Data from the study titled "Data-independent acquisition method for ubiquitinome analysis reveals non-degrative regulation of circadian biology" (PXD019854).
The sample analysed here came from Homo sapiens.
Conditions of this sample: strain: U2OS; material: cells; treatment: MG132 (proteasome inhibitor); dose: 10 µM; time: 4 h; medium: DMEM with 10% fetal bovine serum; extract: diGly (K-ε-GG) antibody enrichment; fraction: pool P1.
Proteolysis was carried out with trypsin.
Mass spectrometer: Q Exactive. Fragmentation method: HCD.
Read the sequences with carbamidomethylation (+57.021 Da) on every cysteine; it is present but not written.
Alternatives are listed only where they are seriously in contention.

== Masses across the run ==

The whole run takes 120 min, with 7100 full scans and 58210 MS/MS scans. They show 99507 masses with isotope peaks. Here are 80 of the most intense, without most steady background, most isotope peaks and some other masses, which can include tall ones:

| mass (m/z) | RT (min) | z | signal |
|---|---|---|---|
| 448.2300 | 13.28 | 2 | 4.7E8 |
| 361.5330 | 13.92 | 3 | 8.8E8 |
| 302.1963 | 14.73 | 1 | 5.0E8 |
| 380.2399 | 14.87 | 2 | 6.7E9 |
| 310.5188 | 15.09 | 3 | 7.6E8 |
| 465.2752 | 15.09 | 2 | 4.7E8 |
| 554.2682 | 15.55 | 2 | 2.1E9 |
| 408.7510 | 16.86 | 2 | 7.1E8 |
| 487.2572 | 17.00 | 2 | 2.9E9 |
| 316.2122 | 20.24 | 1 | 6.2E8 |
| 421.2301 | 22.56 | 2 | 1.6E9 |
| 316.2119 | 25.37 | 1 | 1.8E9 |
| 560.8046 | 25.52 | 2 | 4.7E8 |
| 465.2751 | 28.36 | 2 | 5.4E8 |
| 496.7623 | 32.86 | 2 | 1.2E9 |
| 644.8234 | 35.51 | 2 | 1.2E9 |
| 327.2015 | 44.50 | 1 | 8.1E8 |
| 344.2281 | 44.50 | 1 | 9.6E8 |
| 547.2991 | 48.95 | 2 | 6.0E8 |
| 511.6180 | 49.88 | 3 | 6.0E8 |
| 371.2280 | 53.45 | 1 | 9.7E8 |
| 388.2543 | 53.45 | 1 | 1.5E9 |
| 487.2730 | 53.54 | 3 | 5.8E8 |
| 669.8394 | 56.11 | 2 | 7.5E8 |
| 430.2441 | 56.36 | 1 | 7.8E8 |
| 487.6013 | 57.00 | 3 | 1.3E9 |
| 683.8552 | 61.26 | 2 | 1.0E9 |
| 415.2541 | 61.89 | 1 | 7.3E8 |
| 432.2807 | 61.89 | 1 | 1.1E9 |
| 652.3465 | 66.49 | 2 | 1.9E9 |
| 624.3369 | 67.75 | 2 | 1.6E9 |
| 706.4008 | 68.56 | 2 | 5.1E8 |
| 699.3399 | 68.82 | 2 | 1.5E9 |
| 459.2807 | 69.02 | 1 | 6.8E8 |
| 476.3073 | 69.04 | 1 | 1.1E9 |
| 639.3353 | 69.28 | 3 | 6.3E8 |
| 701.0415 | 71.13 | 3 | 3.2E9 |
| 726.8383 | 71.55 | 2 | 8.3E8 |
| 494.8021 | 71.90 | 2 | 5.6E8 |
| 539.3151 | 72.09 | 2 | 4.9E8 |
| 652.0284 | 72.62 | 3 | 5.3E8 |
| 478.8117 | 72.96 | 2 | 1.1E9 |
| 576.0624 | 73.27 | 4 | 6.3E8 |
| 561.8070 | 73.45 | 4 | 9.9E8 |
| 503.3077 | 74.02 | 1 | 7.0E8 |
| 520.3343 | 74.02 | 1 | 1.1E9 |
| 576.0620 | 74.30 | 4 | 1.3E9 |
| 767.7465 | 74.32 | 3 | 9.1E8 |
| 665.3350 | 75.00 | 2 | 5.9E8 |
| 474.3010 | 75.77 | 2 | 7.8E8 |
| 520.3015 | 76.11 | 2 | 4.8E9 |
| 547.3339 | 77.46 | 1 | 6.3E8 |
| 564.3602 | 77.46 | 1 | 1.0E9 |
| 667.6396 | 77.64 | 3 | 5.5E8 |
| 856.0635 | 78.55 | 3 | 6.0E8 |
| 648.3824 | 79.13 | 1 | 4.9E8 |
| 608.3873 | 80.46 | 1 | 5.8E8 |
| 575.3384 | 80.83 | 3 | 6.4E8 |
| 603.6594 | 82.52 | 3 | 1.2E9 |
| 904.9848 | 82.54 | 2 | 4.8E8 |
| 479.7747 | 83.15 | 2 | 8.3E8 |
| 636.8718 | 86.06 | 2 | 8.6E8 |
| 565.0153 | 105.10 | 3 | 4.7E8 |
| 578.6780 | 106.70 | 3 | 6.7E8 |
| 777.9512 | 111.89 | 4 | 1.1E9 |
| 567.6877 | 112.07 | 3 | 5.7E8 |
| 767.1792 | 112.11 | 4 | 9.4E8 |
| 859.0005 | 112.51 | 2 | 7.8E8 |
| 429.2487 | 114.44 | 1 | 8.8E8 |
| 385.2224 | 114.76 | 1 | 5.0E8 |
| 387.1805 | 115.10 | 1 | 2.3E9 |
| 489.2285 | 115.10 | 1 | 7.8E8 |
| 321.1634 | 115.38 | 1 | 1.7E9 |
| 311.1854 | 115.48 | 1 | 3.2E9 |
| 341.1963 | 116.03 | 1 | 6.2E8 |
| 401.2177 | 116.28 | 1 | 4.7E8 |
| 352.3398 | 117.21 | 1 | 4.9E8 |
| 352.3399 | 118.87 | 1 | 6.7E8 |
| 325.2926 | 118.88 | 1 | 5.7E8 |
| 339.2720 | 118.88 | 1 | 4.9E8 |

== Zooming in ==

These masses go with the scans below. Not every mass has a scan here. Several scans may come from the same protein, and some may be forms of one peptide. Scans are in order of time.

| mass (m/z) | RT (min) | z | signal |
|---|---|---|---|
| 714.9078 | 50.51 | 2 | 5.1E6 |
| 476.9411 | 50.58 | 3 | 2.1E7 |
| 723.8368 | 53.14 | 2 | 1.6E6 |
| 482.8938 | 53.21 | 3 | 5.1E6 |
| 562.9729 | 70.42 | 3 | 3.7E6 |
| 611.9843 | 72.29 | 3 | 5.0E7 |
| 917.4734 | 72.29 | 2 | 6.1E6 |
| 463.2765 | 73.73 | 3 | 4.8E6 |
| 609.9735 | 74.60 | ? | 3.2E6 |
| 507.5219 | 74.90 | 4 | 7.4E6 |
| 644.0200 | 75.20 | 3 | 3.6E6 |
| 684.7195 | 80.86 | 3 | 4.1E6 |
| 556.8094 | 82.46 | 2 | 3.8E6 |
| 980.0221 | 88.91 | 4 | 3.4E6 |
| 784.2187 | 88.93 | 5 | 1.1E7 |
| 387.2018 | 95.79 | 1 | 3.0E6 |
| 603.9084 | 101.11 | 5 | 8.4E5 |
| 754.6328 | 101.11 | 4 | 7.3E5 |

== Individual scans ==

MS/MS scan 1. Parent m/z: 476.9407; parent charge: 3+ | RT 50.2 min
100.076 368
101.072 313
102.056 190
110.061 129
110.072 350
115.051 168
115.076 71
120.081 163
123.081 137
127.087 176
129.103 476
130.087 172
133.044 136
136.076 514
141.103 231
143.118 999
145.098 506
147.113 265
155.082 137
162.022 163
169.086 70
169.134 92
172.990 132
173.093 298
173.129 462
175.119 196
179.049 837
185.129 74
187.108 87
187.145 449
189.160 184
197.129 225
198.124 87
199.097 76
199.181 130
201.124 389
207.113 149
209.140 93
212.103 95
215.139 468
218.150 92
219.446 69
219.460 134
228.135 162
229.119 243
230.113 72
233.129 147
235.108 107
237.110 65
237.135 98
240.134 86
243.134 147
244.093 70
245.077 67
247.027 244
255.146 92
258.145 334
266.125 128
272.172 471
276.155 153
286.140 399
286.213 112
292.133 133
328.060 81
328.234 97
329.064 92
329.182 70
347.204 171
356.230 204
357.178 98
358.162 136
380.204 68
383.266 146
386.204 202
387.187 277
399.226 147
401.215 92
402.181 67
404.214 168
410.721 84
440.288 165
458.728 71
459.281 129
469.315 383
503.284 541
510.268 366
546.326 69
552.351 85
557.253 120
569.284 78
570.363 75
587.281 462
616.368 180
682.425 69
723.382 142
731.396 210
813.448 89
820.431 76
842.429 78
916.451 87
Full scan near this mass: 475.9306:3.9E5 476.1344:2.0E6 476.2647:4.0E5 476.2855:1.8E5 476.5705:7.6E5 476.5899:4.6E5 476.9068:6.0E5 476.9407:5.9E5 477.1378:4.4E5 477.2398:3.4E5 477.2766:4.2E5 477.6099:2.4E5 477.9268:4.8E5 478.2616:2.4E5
Best match: K[GG]LLTQDLVQEK (toss-up) / K[GG]LITQDLVQEK (toss-up)
From: Melanoma-associated antigen 1 (MAGEA1, P43355) (or a close relative)
Assignments, assuming the first:
y1 147.113
y2 276.155
y3 404.214
y4 503.284
y5 616.368
y6 731.396
b2 356.230
b3 469.315
b4 570.363
b6 813.448
y1-H2O 129.103
y1-NH3 130.087
y2-H2O 258.145
y3-H2O 386.204
y3-NH3 387.187
y7-NH3 842.429
b4-H2O 552.351
a2 328.234
immonium Q 101.072
immonium E 102.056

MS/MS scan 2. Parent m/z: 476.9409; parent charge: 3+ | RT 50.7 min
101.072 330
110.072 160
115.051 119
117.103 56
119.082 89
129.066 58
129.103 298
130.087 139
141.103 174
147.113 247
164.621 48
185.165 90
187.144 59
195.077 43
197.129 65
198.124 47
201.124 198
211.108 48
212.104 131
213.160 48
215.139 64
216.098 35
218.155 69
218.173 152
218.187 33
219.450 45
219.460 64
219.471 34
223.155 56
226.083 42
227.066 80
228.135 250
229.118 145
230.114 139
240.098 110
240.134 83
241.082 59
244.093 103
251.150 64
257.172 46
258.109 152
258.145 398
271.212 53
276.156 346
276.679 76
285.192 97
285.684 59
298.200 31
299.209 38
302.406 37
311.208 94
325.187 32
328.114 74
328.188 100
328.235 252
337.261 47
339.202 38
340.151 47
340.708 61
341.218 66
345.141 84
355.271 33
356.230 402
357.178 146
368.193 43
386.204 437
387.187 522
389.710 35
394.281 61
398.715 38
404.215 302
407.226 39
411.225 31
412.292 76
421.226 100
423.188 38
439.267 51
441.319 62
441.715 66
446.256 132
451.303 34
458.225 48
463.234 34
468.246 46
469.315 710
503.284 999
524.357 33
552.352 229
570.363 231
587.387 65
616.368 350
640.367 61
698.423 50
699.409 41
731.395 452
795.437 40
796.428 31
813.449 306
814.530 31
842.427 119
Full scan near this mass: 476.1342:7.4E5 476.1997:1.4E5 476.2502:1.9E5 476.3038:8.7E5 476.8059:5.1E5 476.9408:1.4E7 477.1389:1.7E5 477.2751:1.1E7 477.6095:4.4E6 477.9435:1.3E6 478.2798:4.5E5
Best match: K[GG]LLTQDLVQEK (toss-up) / K[GG]LITQDLVQEK (toss-up)
From: Melanoma-associated antigen 1 (MAGEA1, P43355) (or a close relative)
Assignments, assuming the first:
y1 147.113
y2 276.156
y3 404.215
y4 503.284
y5 616.368
y6 731.395
b2 356.230
b3 469.315
b4 570.363
b4++ 285.684
b5 698.423
b6 813.449
b6++ 407.226
y1-H2O 129.103
y1-NH3 130.087
y2-H2O 258.145
y3-H2O 386.204
y3-NH3 387.187
y7-NH3 842.427
y7-H2O++ 421.226
b2-NH3 339.202
b3-H2O 451.303
b4-H2O 552.352
b4-H2O++ 276.679
b5-H2O++ 340.708
b6-H2O 795.437
b6-NH3 796.428
b6-NH3++ 398.715
a2 328.235
a3 441.319
int(LV-CO) 185.165
int(LT-CO) 187.144
int(LT-H2O) 197.129
int(DL-CO) 201.124
int(TQ-H2O) 212.104
int(LV) 213.160
int(LT) 215.139
int(QD-CO) 216.098
int(VQ) 228.135
int(DL) 229.118
int(TQ) 230.114
int(QE-H2O) 240.098
int(QD) 244.093
int(QE) 258.109
int(DLV) 328.188
int(LVQ) 341.218
int(TQD) 345.141
int(QDL) 357.178
int(LTQD) 458.225
immonium Q 101.072

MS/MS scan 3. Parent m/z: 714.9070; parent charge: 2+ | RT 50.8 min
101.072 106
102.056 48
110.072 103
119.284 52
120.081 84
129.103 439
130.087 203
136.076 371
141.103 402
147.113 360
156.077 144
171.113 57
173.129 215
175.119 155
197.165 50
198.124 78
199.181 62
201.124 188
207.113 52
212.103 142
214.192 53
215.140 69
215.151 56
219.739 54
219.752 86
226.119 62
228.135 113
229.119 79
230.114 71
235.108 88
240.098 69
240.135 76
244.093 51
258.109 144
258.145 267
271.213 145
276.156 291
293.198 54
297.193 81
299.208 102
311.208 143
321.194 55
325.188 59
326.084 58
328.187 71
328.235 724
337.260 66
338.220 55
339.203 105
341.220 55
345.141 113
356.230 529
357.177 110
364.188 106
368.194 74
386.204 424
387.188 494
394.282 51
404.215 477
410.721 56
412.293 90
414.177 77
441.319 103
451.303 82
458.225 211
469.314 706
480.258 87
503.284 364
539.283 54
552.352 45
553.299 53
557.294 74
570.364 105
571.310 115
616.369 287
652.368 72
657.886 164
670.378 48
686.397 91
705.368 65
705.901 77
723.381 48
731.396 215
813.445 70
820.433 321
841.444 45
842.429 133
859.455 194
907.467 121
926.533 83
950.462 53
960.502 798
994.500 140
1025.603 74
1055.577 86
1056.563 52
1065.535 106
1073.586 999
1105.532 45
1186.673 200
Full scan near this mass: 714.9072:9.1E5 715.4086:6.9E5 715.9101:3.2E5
Best match: K[GG]LLTQDLVQEK (toss-up) / K[GG]LITQDLVQEK (toss-up)
From: Melanoma-associated antigen 1 (MAGEA1, P43355) (or a close relative)
Assignments, assuming the first:
y1 147.113
y2 276.156
y3 404.215
y4 503.284
y5 616.369
y6 731.396
y7 859.455
y8 960.502
y9 1073.586
y10 1186.673
b2 356.230
b3 469.314
b4 570.364
b6 813.445
b7 926.533
b8 1025.603
y1-H2O 129.103
y1-NH3 130.087
y2-H2O 258.145
y3-H2O 386.204
y3-NH3 387.188
y7-H2O 841.444
y7-NH3 842.429
y9-H2O 1055.577
y9-NH3 1056.563
b2-H2O 338.220
b2-NH3 339.203
b3-H2O 451.303
b4-H2O 552.352
a1 215.151
a2 328.235
a3 441.319
precursor-H2O++ 705.901
int(DL-CO) 201.124
int(TQ-H2O) 212.103
int(LT) 215.140
int(VQ) 228.135
int(DL) 229.119
int(TQ) 230.114
int(QE-H2O) 240.098
int(QD) 244.093
int(QE) 258.109
int(DLV) 328.187
int(LVQ) 341.220
int(TQD) 345.141
int(QDL) 357.177
int(LTQD) 458.225
immonium Q 101.072
immonium E 102.056

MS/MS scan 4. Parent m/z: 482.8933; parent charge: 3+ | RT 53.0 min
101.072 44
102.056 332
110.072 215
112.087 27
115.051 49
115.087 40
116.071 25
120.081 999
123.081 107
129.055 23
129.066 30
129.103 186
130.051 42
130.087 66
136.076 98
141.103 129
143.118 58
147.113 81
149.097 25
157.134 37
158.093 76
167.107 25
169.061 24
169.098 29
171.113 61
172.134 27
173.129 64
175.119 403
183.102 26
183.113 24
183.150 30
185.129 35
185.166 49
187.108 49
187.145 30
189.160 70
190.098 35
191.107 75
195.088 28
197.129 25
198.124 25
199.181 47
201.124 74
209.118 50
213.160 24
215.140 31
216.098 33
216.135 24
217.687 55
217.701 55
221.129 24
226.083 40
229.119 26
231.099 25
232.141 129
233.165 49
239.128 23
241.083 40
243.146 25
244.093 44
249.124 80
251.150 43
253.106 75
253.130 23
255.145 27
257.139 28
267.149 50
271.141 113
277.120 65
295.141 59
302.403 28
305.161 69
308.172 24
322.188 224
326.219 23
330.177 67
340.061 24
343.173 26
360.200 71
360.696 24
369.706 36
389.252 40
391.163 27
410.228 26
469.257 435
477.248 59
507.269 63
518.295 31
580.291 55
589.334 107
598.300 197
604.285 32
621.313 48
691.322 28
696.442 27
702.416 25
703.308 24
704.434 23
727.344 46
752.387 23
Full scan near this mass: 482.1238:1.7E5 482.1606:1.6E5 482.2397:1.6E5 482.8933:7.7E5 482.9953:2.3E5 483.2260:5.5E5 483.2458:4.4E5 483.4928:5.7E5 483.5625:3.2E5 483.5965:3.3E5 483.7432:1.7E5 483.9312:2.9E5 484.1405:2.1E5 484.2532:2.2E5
Best match: SK[GG]FENEEFFR (near certain)
From: Core-binding factor subunit beta (CBFB, Q13951)
Assignments:
y1 175.119
y2 322.188
y3 469.257
y4 598.300
y5 727.344
b2 330.177
b3 477.248
b3++ 239.128
y1-NH3 158.093
y2-NH3 305.161
y4-H2O 580.291
b5-NH3 703.308
int(FEN) 391.163
immonium E 102.056
immonium R-NH3 112.087
immonium F 120.081

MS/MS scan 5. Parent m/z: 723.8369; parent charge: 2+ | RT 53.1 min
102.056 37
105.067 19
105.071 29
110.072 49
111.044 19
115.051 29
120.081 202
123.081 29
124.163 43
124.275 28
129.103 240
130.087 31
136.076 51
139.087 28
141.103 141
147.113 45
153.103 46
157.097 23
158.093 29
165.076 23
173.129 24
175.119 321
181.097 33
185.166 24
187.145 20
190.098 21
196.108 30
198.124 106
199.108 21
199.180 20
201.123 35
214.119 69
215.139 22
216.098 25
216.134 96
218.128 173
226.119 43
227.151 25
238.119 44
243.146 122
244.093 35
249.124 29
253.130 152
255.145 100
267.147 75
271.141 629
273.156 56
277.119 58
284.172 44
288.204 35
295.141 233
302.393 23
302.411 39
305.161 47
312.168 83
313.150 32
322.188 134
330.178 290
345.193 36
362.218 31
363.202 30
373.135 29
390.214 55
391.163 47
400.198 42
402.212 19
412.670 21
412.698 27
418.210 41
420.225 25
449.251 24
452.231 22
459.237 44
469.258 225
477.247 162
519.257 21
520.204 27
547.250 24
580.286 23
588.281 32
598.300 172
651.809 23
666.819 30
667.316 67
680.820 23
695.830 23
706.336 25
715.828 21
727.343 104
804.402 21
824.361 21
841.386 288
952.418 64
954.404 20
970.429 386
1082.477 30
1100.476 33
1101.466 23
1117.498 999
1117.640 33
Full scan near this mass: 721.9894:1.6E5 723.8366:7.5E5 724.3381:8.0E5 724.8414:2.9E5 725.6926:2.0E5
The same neutral mass as scan 4, at another charge and at about the same time. The peaks in common include scan 4's b2, b3, y1, y2, y3, y4 and y5.
Best match: SK[GG]FENEEFFR (near certain)
From: Core-binding factor subunit beta (CBFB, Q13951)
Assignments:
y1 175.119
y2 322.188
y3 469.258
y4 598.300
y5 727.343
y6 841.386
y7 970.429
y8 1117.498
b2 330.178
b3 477.247
y1-NH3 158.093
y2-NH3 305.161
y3-NH3 452.231
y4-H2O 580.286
y6-NH3 824.361
y7-H2O 952.418
y8-NH3 1100.476
b2-H2O 312.168
b2-NH3 313.150
b3-H2O 459.237
b4-H2O 588.281
a3 449.251
int(EN-CO) 216.098
int(EN) 244.093
int(FE-CO) 249.124
int(FE) 277.119
int(K[GG]F-CO) 362.218
int(ENE) 373.135
int(K[GG]F) 390.214
int(FEN) 391.163
int(K[GG]FE) 519.257
int(FENE) 520.204
immonium E 102.056
immonium F 120.081

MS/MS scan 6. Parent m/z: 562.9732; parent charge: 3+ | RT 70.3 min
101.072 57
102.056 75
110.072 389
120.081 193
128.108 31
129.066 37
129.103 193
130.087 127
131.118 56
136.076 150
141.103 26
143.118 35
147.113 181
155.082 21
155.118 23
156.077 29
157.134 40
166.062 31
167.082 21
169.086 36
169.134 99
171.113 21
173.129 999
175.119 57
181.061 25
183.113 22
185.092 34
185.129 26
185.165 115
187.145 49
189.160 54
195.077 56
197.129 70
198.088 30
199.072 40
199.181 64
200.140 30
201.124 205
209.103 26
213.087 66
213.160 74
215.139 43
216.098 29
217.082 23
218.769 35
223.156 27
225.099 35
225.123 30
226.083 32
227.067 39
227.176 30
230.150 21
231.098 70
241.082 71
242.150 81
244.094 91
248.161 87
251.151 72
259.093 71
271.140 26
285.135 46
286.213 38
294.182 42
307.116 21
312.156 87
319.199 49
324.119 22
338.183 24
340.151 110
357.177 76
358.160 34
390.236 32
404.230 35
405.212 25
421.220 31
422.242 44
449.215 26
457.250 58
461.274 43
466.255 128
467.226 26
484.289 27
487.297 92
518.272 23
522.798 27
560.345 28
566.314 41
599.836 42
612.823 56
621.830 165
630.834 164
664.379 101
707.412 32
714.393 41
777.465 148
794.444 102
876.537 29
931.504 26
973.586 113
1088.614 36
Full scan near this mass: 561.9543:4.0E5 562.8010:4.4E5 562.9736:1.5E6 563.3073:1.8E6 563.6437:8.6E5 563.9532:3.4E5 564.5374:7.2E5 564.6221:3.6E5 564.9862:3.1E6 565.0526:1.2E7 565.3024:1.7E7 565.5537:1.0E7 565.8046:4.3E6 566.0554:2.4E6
Best match: EEVLQDPVLK[GG]QFK (near certain)
From: Dehydrogenase/reductase SDR family member 1 (DHRS1, Q96LJ7)
Assignments:
y1 147.113
y2 294.182
y3 422.242
y4 664.379
y5 777.465
y6 876.537
y7 973.586
y7++ 487.297
y8 1088.614
b2 259.093
b3 358.160
y1-H2O 129.103
y1-NH3 130.087
y3-H2O 404.230
y3-NH3 405.212
y9-H2O++ 599.836
b2-H2O 241.082
b3-H2O 340.151
a1 102.056
a2 231.098
int(DPV) 312.156
int(LQD) 357.177
int(LK[GG]Q) 484.289
int(K[GG]QF) 518.272
immonium Q 101.072
immonium F 120.081

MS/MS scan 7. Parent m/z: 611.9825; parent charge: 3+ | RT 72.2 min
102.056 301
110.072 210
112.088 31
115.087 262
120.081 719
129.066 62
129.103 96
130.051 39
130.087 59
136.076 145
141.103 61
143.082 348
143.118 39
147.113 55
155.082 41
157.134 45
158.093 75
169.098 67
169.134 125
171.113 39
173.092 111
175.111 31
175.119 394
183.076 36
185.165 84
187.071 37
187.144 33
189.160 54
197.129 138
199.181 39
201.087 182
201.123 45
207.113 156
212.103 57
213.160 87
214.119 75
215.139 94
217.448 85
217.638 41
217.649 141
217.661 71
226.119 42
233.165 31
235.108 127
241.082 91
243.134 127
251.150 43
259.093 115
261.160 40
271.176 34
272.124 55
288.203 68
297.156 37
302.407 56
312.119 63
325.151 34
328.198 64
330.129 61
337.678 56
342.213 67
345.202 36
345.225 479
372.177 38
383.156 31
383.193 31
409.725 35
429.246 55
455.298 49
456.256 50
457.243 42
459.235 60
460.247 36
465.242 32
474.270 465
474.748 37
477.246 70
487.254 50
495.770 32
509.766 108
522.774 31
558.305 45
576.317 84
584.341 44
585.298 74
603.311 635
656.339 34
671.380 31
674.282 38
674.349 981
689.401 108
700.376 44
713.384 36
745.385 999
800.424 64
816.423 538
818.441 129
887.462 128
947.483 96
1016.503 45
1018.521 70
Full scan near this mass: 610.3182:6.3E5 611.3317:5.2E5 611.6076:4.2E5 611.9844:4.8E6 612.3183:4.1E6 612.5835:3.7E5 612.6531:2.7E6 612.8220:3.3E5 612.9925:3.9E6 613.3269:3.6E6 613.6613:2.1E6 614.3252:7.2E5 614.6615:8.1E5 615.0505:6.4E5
Best match: FSK[GG]VLEEAAAAEEGLR (near certain)
From: Death-associated protein kinase 3 (DAPK3, O43293)
Assignments:
y1 175.119
y2 288.203
y3 345.225
y4 474.270
y5 603.311
y6 674.349
y6++ 337.678
y7 745.385
y8 816.423
y9 887.462
y10 1016.503
y14++ 800.424
b2 235.108
b3 477.246
b4 576.317
b5 689.401
b5++ 345.202
b6 818.441
b6++ 409.725
b7 947.483
b8 1018.521
b8++ 509.766
y1-NH3 158.093
y2-NH3 271.176
y3-NH3 328.198
y4-H2O 456.256
y4-NH3 457.243
y5-H2O 585.298
y6-H2O 656.339
b3-H2O 459.235
b4-H2O 558.305
b7-H2O++ 465.242
a2 207.113
int(AA-CO) 115.087
int(AA) 143.082
int(GL-CO) 143.118
int(GL) 171.113
int(EA-CO) 173.092
int(EA-H2O) 183.076
int(VL-CO) 185.165
int(EG) 187.071
int(EA) 201.087
int(VL) 213.160
int(AAA) 214.119
int(LE-CO) 215.139
int(EE-H2O) 241.082
int(LE) 243.134
int(EE) 259.093
int(EAA) 272.124
int(EEA-H2O) 312.119
int(EEA) 330.129
int(K[GG]V) 342.213
int(LEE) 372.177
int(SK[GG]V) 429.246
int(K[GG]VL) 455.298
int(K[GG]VLE) 584.341
immonium E 102.056
immonium R-NH3 112.088
immonium F 120.081

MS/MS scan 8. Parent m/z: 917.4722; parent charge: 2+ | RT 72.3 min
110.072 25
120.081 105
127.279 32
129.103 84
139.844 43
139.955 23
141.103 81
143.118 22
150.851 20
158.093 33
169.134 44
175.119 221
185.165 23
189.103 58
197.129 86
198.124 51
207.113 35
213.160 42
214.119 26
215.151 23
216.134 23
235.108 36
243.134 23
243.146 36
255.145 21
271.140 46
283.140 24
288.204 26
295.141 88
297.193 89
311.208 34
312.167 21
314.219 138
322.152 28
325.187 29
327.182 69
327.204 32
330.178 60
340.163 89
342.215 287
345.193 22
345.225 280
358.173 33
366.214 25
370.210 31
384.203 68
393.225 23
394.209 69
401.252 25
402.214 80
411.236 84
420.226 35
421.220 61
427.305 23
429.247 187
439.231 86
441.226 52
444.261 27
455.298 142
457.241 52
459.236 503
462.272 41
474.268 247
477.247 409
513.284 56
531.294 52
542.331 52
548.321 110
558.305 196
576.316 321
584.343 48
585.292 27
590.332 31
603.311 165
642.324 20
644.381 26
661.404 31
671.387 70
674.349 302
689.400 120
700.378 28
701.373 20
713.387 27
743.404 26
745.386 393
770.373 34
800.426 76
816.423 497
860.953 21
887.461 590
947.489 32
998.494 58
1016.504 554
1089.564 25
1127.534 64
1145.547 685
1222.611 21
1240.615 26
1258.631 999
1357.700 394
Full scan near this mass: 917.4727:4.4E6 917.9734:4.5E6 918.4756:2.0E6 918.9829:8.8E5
Same neutral mass as scan 7, in a different charge state and at about the same time. Shared peaks include scan 7's y4, y5, y6, y7, y8, y9, y10 and y14++.
Best match: FSK[GG]VLEEAAAAEEGLR (near certain)
From: Death-associated protein kinase 3 (DAPK3, O43293)
Assignments:
y1 175.119
y2 288.204
y3 345.225
y4 474.268
y5 603.311
y6 674.349
y7 745.386
y8 816.423
y9 887.461
y10 1016.504
y11 1145.547
y12 1258.631
y13 1357.700
y14++ 800.426
b2 235.108
b3 477.247
b4 576.316
b5 689.400
b7 947.489
b9 1089.564
y1-NH3 158.093
y4-NH3 457.241
y10-H2O 998.494
y11-H2O 1127.534
y12-H2O 1240.615
b3-H2O 459.236
b4-H2O 558.305
b5-H2O 671.387
a2 207.113
a4 548.321
a5 661.404
int(VL-CO) 185.165
int(VL) 213.160
int(AAA) 214.119
int(LE) 243.134
int(SK[GG]-H2O) 312.167
int(K[GG]V-CO) 314.219
int(SK[GG]) 330.178
int(K[GG]V) 342.215
int(SK[GG]V-H2O) 411.236
int(SK[GG]V) 429.247
int(K[GG]VL) 455.298
int(SK[GG]VL) 542.331
int(K[GG]VLE) 584.343
immonium F 120.081

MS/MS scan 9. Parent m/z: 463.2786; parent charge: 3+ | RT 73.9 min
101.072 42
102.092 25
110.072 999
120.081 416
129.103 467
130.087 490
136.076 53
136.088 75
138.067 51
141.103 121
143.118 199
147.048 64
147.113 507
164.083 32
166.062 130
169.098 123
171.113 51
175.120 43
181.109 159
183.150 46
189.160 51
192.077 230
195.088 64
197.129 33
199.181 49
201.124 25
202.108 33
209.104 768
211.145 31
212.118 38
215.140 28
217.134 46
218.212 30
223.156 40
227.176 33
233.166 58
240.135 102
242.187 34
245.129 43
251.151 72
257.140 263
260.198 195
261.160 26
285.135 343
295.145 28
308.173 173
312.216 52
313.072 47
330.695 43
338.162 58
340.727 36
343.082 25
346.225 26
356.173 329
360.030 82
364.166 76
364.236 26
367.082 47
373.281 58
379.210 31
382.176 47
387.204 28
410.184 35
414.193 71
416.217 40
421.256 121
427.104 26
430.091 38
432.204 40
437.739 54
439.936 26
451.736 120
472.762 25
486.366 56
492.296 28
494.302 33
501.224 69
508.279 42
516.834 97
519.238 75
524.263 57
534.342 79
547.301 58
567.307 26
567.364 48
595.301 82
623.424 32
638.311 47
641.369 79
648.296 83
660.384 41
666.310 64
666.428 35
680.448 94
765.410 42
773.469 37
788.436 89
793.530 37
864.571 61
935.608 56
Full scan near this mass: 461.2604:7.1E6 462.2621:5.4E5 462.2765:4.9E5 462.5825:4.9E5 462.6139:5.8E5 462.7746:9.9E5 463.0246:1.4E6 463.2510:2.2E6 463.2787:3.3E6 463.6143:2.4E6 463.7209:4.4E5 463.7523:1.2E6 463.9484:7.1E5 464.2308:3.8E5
Best match: AHFPAALGHILIK (near certain)
From: Membrane-associated phosphatidylinositol transfer protein 3 (PITPNM3, Q9BZ71)
Assignments:
y1 147.113
y2 260.198
y3 373.281
y4 486.366
y5 623.424
y5++ 312.216
y6 680.448
y6++ 340.727
y7 793.530
y8 864.571
y9 935.608
y10++ 516.834
b2 209.104
b3 356.173
b5 524.263
b6 595.301
b8 765.410
b9++ 451.736
b10++ 508.279
y1-H2O 129.103
y1-NH3 130.087
y2-H2O 242.187
b3-H2O 338.162
a2 181.109
a6 567.307
int(PA-CO) 141.103
int(LG-CO) 143.118
int(PA) 169.098
int(LG) 171.113
int(GH) 195.088
int(IL-CO) 199.181
int(FP-CO) 217.134
int(HI-CO) 223.156
int(IL) 227.176
int(PAA) 240.135
int(FP) 245.129
int(HI) 251.151
int(LGH) 308.173
int(HIL) 364.236
int(ALGH) 379.210
int(FPAA) 387.204
int(LGHI) 421.256
int(PAALGH) 547.301
immonium H 110.072
immonium F 120.081
Apparently also in the isolation window: HFFSFLK [z=2] - b2 285.135, b3 432.204, y4 494.302, b4 519.238, y5 641.369, b5 666.310, y6 788.436

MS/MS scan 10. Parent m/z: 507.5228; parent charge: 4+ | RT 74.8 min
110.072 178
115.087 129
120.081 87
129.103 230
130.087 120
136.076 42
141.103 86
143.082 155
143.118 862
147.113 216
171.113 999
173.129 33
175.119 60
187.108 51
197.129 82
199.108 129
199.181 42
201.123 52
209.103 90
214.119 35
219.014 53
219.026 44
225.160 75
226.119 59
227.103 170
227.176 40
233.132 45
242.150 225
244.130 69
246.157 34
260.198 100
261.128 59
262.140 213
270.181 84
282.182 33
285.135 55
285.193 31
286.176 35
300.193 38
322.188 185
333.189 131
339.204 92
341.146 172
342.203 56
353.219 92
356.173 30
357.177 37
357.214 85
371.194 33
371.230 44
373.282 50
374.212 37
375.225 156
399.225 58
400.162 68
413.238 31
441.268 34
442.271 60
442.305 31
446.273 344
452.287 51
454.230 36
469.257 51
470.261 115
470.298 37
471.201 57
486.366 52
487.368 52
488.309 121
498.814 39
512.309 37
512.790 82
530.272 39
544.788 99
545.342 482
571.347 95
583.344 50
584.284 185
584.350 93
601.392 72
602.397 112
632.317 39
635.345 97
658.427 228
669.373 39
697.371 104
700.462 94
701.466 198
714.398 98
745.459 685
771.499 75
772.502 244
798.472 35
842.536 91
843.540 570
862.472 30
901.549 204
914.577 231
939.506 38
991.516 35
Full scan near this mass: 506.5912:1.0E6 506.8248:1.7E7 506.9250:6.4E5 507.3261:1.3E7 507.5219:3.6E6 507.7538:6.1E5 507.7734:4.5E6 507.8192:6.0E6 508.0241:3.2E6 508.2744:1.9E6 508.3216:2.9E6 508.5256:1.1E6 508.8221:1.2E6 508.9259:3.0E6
Best match: IAHFDLK[GG]PENIM[Oxidation]LLDK (near certain)
From: Death-associated protein kinase 3 (DAPK3, O43293) (or a close relative)
Assignments:
y1 147.113
y2 262.140
y3 375.225
y4 488.309
y5 635.345
y7 862.472
y8 991.516
y9++ 544.788
b3 322.188
b4 469.257
b5 584.284
b6 697.371
b7 939.506
b7++ 470.261
y1-H2O 129.103
y1-NH3 130.087
y2-H2O 244.130
y3-H2O 357.214
y4-H2O 470.298
y5-CH4SO 571.347
y7-CH4SO 798.472
y9-CH4SO++ 512.790
a6 669.373
immonium H 110.072
immonium F 120.081
Apparently also in the isolation window: VAAAVDLIIK [z=2] - b2 171.113, b3 242.150, y2 260.198, y3 373.282, y4 486.366, y5 601.392, y6 700.462, y7 771.499, y8 842.536

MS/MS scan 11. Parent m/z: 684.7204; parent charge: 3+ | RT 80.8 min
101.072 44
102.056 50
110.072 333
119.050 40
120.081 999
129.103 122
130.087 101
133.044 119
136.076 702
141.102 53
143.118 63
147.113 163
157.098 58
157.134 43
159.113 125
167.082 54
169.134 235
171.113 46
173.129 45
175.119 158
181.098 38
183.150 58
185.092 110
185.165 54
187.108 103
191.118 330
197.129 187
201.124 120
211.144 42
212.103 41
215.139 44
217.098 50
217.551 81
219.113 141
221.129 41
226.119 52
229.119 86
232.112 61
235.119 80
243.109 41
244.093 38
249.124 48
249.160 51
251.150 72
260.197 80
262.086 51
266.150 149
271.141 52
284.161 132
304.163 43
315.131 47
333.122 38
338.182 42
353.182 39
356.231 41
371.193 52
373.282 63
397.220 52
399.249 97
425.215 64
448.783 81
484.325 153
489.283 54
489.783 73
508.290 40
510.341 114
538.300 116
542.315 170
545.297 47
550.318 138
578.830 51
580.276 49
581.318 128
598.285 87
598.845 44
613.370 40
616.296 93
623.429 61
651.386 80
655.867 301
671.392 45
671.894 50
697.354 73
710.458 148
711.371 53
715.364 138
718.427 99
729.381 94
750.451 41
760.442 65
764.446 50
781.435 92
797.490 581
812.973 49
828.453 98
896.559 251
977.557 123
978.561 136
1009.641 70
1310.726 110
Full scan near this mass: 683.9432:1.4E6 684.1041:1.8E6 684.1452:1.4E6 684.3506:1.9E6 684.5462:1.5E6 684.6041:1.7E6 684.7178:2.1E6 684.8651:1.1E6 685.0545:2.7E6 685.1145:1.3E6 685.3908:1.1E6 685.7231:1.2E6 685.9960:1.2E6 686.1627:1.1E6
Best match: no reliable match

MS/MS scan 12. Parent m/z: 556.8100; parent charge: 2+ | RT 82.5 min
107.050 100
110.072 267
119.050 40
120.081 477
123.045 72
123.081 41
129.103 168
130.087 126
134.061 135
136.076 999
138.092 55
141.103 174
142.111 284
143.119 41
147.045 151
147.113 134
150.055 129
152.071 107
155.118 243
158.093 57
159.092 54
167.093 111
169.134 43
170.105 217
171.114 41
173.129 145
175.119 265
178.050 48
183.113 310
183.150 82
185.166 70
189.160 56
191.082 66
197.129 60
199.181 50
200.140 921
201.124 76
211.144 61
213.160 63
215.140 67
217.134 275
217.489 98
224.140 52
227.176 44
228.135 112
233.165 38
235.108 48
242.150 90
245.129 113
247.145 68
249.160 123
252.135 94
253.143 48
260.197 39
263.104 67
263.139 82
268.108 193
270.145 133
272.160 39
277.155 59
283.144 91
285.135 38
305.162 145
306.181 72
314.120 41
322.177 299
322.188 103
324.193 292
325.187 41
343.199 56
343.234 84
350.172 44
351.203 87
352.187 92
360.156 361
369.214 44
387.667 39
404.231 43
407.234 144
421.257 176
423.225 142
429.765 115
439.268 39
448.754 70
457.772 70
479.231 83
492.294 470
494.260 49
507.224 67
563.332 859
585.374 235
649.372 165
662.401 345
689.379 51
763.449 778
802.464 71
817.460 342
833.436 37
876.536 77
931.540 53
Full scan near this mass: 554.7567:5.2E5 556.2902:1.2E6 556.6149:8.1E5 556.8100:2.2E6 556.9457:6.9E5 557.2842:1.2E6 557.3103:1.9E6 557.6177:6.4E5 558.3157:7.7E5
Best match: unassigned

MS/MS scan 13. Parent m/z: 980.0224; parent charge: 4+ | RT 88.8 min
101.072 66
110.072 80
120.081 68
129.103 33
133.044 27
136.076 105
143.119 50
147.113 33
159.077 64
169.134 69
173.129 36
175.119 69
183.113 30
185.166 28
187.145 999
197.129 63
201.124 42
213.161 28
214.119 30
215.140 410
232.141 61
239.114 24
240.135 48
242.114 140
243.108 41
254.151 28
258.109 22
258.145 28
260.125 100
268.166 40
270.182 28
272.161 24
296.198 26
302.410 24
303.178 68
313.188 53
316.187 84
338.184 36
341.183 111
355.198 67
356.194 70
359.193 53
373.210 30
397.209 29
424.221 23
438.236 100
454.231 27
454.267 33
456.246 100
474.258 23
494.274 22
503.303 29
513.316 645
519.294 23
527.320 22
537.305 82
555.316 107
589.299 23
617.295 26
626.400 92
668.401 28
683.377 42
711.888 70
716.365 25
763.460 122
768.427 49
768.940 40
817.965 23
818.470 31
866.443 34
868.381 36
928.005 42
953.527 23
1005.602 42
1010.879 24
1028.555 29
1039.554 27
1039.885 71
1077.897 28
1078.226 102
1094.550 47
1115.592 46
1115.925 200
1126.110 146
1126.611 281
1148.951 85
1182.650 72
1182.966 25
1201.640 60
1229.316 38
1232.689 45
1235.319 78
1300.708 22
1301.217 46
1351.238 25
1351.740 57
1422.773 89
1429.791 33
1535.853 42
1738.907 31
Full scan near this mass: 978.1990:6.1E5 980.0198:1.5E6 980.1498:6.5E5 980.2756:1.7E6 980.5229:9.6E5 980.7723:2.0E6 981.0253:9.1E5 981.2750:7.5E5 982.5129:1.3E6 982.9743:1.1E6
Best match: TLTGTVIDSGDGVTHVIPVAEGYVIGSCIK[GG]HIPIAGR (near certain)
From: Actin-related protein 3 (ACTR3, P61158)
Assignments:
y1 175.119
y2 232.141
y3 303.178
y5 513.316
y6 626.400
y7 763.460
y8 1005.602
y8++ 503.303
y11++ 683.377
y12 1422.773
y12++ 711.888
y13 1535.853
y13++ 768.427
y14++ 817.965
y16++ 928.005
y20++ 1126.110
y21++ 1182.650
y23++ 1300.708
y24++ 1351.238
y29+++ 1039.554
y30+++ 1077.897
y31+++ 1115.592
b2 215.140
b3 316.187
b4 373.210
b5 474.258
b35+++ 1229.316
b2-H2O 197.129
b4-H2O 355.198
b5-H2O 456.246
b6-H2O 555.316
b7-H2O 668.401
a2 187.145
int(TG) 159.077
int(TV-CO) 173.129
int(TV-H2O) 183.113
int(VI-CO) 185.166
int(TV) 201.124
int(VI) 213.161
int(TH) 239.114
int(GTV-H2O) 240.135
int(TGT-H2O) 242.114
int(LTG-H2O) 254.151
int(AEG) 258.109
int(GTV) 258.145
int(TGT) 260.125
int(PVA) 268.166
int(VIG) 270.182
int(LTG) 272.161
int(VTH) 338.184
int(TGTV) 359.193
int(PVAE) 397.209
int(PVAEG) 454.231
int(PVAEGY) 617.295
immonium H 110.072
immonium C(cam) 133.044
immonium Y 136.076
y14++ M+1 818.470
y29+++ M+1 1039.885
y30+++ M+1 1078.226
y20++ M+1 1126.611
y23++ M+1 1301.217
y24++ M+1 1351.740

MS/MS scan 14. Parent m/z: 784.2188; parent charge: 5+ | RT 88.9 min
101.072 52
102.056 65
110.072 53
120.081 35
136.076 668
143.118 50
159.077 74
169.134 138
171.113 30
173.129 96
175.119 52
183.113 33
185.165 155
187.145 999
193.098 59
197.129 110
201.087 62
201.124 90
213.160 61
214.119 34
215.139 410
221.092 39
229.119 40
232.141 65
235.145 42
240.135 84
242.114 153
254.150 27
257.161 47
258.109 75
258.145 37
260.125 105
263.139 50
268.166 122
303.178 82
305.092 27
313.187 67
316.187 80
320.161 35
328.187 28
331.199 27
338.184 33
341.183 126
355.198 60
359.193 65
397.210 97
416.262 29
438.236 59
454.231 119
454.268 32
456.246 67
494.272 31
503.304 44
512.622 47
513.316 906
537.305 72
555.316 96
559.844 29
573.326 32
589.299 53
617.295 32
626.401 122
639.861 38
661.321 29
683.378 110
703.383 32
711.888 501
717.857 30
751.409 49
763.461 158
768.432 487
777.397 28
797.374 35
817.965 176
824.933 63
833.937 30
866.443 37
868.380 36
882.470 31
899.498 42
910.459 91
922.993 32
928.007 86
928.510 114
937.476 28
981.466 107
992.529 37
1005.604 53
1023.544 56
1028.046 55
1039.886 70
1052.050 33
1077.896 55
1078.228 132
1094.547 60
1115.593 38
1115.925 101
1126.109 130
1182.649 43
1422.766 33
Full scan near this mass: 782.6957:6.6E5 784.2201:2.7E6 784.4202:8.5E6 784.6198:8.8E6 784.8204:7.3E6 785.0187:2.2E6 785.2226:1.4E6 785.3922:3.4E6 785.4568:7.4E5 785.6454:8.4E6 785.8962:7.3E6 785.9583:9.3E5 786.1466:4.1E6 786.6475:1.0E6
Same neutral mass as scan 13, in a different charge state and at about the same time. Shared peaks include that scan's y12++, y13++, y14++, y16++, y20++, y21++, y30+++ and y31+++.
Best match: TLTGTVIDSGDGVTHVIPVAEGYVIGSCIK[GG]HIPIAGR (near certain)
From: Actin-related protein 3 (ACTR3, P61158)
Assignments:
y1 175.119
y2 232.141
y3 303.178
y4 416.262
y5 513.316
y5++ 257.161
y6 626.401
y7 763.461
y8 1005.604
y8++ 503.304
y9++ 559.844
y10++ 639.861
y11++ 683.378
y12 1422.766
y12++ 711.888
y13++ 768.432
y13+++ 512.622
y14++ 817.965
y15++ 899.498
y16++ 928.007
y17++ 992.529
y18++ 1028.046
y20++ 1126.109
y21++ 1182.649
y30+++ 1077.896
y31+++ 1115.593
b2 215.139
b3 316.187
b6 573.326
b16++ 777.397
b17++ 833.937
b18++ 882.470
b2-H2O 197.129
b4-H2O 355.198
b5-H2O 456.246
b6-H2O 555.316
b17-H2O++ 824.933
b19-H2O++ 922.993
a2 187.145
int(VA-CO) 143.118
int(TG) 159.077
int(VA) 171.113
int(TV-CO) 173.129
int(TV-H2O) 183.113
int(VI-CO) 185.165
int(GY-CO) 193.098
int(AE) 201.087
int(TV) 201.124
int(VI) 213.160
int(GY) 221.092
int(ID) 229.119
int(YV-CO) 235.145
int(GTV-H2O) 240.135
int(TGT-H2O) 242.114
int(AEG) 258.109
int(GTV) 258.145
int(TGT) 260.125
int(YV) 263.139
int(PVA) 268.166
int(GSC) 305.092
int(GYV) 320.161
int(VID) 328.187
int(VTH) 338.184
int(TGTV) 359.193
int(PVAE) 397.210
int(PVAEG) 454.231
int(PVAEGY) 617.295
immonium E 102.056
immonium H 110.072
immonium Y 136.076
y16++ M+1 928.510
y30+++ M+1 1078.228
y31+++ M+1 1115.925

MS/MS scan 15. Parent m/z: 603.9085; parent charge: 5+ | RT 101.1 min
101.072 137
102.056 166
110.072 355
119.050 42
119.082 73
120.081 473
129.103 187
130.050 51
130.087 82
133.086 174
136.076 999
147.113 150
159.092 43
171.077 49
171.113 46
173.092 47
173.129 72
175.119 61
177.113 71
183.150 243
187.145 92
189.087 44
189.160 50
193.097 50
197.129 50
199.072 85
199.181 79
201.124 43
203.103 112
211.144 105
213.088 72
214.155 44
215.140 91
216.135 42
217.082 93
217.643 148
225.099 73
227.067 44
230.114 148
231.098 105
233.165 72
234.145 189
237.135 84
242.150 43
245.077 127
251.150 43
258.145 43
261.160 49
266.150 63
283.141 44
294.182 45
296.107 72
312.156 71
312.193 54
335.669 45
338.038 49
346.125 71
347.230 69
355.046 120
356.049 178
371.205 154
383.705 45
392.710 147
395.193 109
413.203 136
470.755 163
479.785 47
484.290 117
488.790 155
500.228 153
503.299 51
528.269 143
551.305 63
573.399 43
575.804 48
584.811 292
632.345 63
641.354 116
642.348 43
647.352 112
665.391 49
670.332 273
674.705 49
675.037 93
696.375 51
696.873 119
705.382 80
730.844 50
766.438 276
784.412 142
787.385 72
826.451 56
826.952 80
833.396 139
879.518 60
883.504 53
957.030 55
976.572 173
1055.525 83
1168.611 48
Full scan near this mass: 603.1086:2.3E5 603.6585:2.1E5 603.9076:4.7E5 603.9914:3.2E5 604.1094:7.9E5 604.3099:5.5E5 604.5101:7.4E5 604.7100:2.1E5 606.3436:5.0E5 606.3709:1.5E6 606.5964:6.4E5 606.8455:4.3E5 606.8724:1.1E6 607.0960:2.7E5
Best match: ESLTEDEATQFLK[GG]QILDGVHYLHSK (near certain)
From: Death-associated protein kinase 3 (DAPK3, O43293)
Assignments:
y1 147.113
y2 234.145
y3 371.205
y4 484.290
y5 647.352
y6 784.412
y6++ 392.710
y8++ 470.755
y9 1055.525
y9++ 528.269
y10 1168.611
y10++ 584.811
y11++ 641.354
y12++ 705.382
y13++ 826.451
y13+++ 551.305
b2 217.082
y1-H2O 129.103
y1-NH3 130.087
y2-H2O 216.135
y6-H2O++ 383.705
y10-H2O++ 575.804
y11-H2O++ 632.345
y12-H2O++ 696.375
y12-NH3++ 696.873
b2-H2O 199.072
b3-H2O 312.156
b4-H2O 413.203
a1 102.056
a2 189.087
int(AT) 173.092
int(SL-CO) 173.129
int(LT-CO) 187.145
int(LT-H2O) 197.129
int(SL) 201.124
int(TE-CO) 203.103
int(TE-H2O) 213.088
int(QI-CO) 214.155
int(LT) 215.140
int(ED-H2O) 227.067
int(TQ) 230.114
int(TE) 231.098
int(FL-CO) 233.165
int(VH) 237.135
int(QI) 242.150
int(ED) 245.077
int(LH) 251.150
int(FL) 261.160
int(TED) 346.125
int(FLK[GG]) 503.299
immonium Q 101.072
immonium H 110.072
immonium F 120.081
immonium Y 136.076
y13++ M+1 826.952
Apparently also in the isolation window: HSQFIGYPITLYLEK [z=3] - b2 225.099, b4 500.228, y5 665.391, b6 670.332, y6 766.438, b7 833.396, y7 879.518, y8 976.572

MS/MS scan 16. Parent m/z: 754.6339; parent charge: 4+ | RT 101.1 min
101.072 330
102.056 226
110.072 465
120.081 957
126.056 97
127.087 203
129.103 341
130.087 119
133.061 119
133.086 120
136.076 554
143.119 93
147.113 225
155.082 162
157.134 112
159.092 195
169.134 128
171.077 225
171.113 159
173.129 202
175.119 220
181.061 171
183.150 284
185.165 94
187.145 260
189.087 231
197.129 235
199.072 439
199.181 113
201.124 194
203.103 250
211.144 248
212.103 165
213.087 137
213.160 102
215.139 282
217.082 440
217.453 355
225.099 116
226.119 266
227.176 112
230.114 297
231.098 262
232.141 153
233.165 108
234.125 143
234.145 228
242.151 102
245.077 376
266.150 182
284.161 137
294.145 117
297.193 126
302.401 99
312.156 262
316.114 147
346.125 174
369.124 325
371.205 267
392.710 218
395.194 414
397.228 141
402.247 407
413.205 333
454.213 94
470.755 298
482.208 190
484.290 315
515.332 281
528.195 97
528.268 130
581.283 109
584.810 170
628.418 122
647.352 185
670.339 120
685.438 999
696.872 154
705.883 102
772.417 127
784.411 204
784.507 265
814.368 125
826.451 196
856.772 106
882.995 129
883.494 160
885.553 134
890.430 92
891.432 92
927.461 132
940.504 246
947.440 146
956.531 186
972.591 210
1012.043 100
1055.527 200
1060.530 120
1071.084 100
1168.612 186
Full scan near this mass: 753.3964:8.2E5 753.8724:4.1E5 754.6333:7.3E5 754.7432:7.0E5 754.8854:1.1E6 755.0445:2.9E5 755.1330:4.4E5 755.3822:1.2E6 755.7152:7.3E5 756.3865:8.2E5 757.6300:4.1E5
The same neutral mass as scan 15, in a different charge state and at about the same time. Shared peaks include that scan's y6, y6++, y8++, y9, y9++, y10, y10++ and y13++.
Best match: ESLTEDEATQFLK[GG]QILDGVHYLHSK (near certain)
From: Death-associated protein kinase 3 (DAPK3, O43293)
Assignments:
y1 147.113
y2 234.145
y3 371.205
y4 484.290
y5 647.352
y6 784.411
y6++ 392.710
y8 940.504
y8++ 470.755
y9 1055.527
y9++ 528.268
y10 1168.612
y10++ 584.810
y13++ 826.451
y14++ 882.995
y15++ 956.531
y17++ 1071.084
b2 217.082
y1-H2O 129.103
y1-NH3 130.087
y12-NH3++ 696.872
y16-NH3++ 1012.043
b2-H2O 199.072
b3-H2O 312.156
b4-H2O 413.205
a1 102.056
a2 189.087
int(DEA) 316.114
int(TED) 346.125
immonium Q 101.072
immonium H 110.072
immonium F 120.081
immonium Y 136.076
y14++ M+1 883.494

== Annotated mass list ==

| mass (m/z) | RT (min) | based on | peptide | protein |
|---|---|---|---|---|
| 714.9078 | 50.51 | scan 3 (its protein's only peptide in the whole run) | K[GG]LLTQDLVQEK (I or L uncertain) | MAGEA1 (or a close relative) (rests on one peptide) |
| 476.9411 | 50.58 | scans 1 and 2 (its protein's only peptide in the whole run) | K[GG]LLTQDLVQEK (I or L uncertain) | MAGEA1 (or a close relative) (rests on one peptide) |
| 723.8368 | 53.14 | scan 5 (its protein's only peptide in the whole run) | SK[GG]FENEEFFR | CBFB (rests on one peptide) |
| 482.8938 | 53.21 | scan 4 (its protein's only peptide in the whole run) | SK[GG]FENEEFFR | CBFB (rests on one peptide) |
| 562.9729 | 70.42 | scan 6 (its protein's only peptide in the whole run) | EEVLQDPVLK[GG]QFK | DHRS1 (rests on one peptide) |
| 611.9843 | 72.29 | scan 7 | FSK[GG]VLEEAAAAEEGLR | DAPK3 |
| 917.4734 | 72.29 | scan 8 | FSK[GG]VLEEAAAAEEGLR | DAPK3 |
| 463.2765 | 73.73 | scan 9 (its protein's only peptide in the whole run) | AHFPAALGHILIK | PITPNM3 (rests on one peptide) |
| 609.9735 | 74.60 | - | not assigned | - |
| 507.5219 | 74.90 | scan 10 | IAHFDLK[GG]PENIM[Oxidation]LLDK | DAPK3 (or a close relative) |
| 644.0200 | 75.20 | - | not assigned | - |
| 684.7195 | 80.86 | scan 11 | not assigned | - |
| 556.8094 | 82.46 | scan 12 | not assigned | - |
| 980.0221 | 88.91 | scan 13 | TLTGTVIDSGDGVTHVIPVAEGYVIGSCIK[GG]HIPIAGR | ACTR3 |
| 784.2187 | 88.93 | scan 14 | TLTGTVIDSGDGVTHVIPVAEGYVIGSCIK[GG]HIPIAGR | ACTR3 |
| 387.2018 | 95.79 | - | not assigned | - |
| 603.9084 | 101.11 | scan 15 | ESLTEDEATQFLK[GG]QILDGVHYLHSK | DAPK3 |
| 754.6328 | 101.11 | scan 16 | ESLTEDEATQFLK[GG]QILDGVHYLHSK | DAPK3 |

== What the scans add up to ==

- Scans 7, 8, 10, 15 and 16: 3 peptides of Death-associated protein kinase 3 (DAPK3, O43293). These scans cover residues 109-133, 135-150 and 325-340 of its 454 residues. 1 of the peptides could also come from a close relative.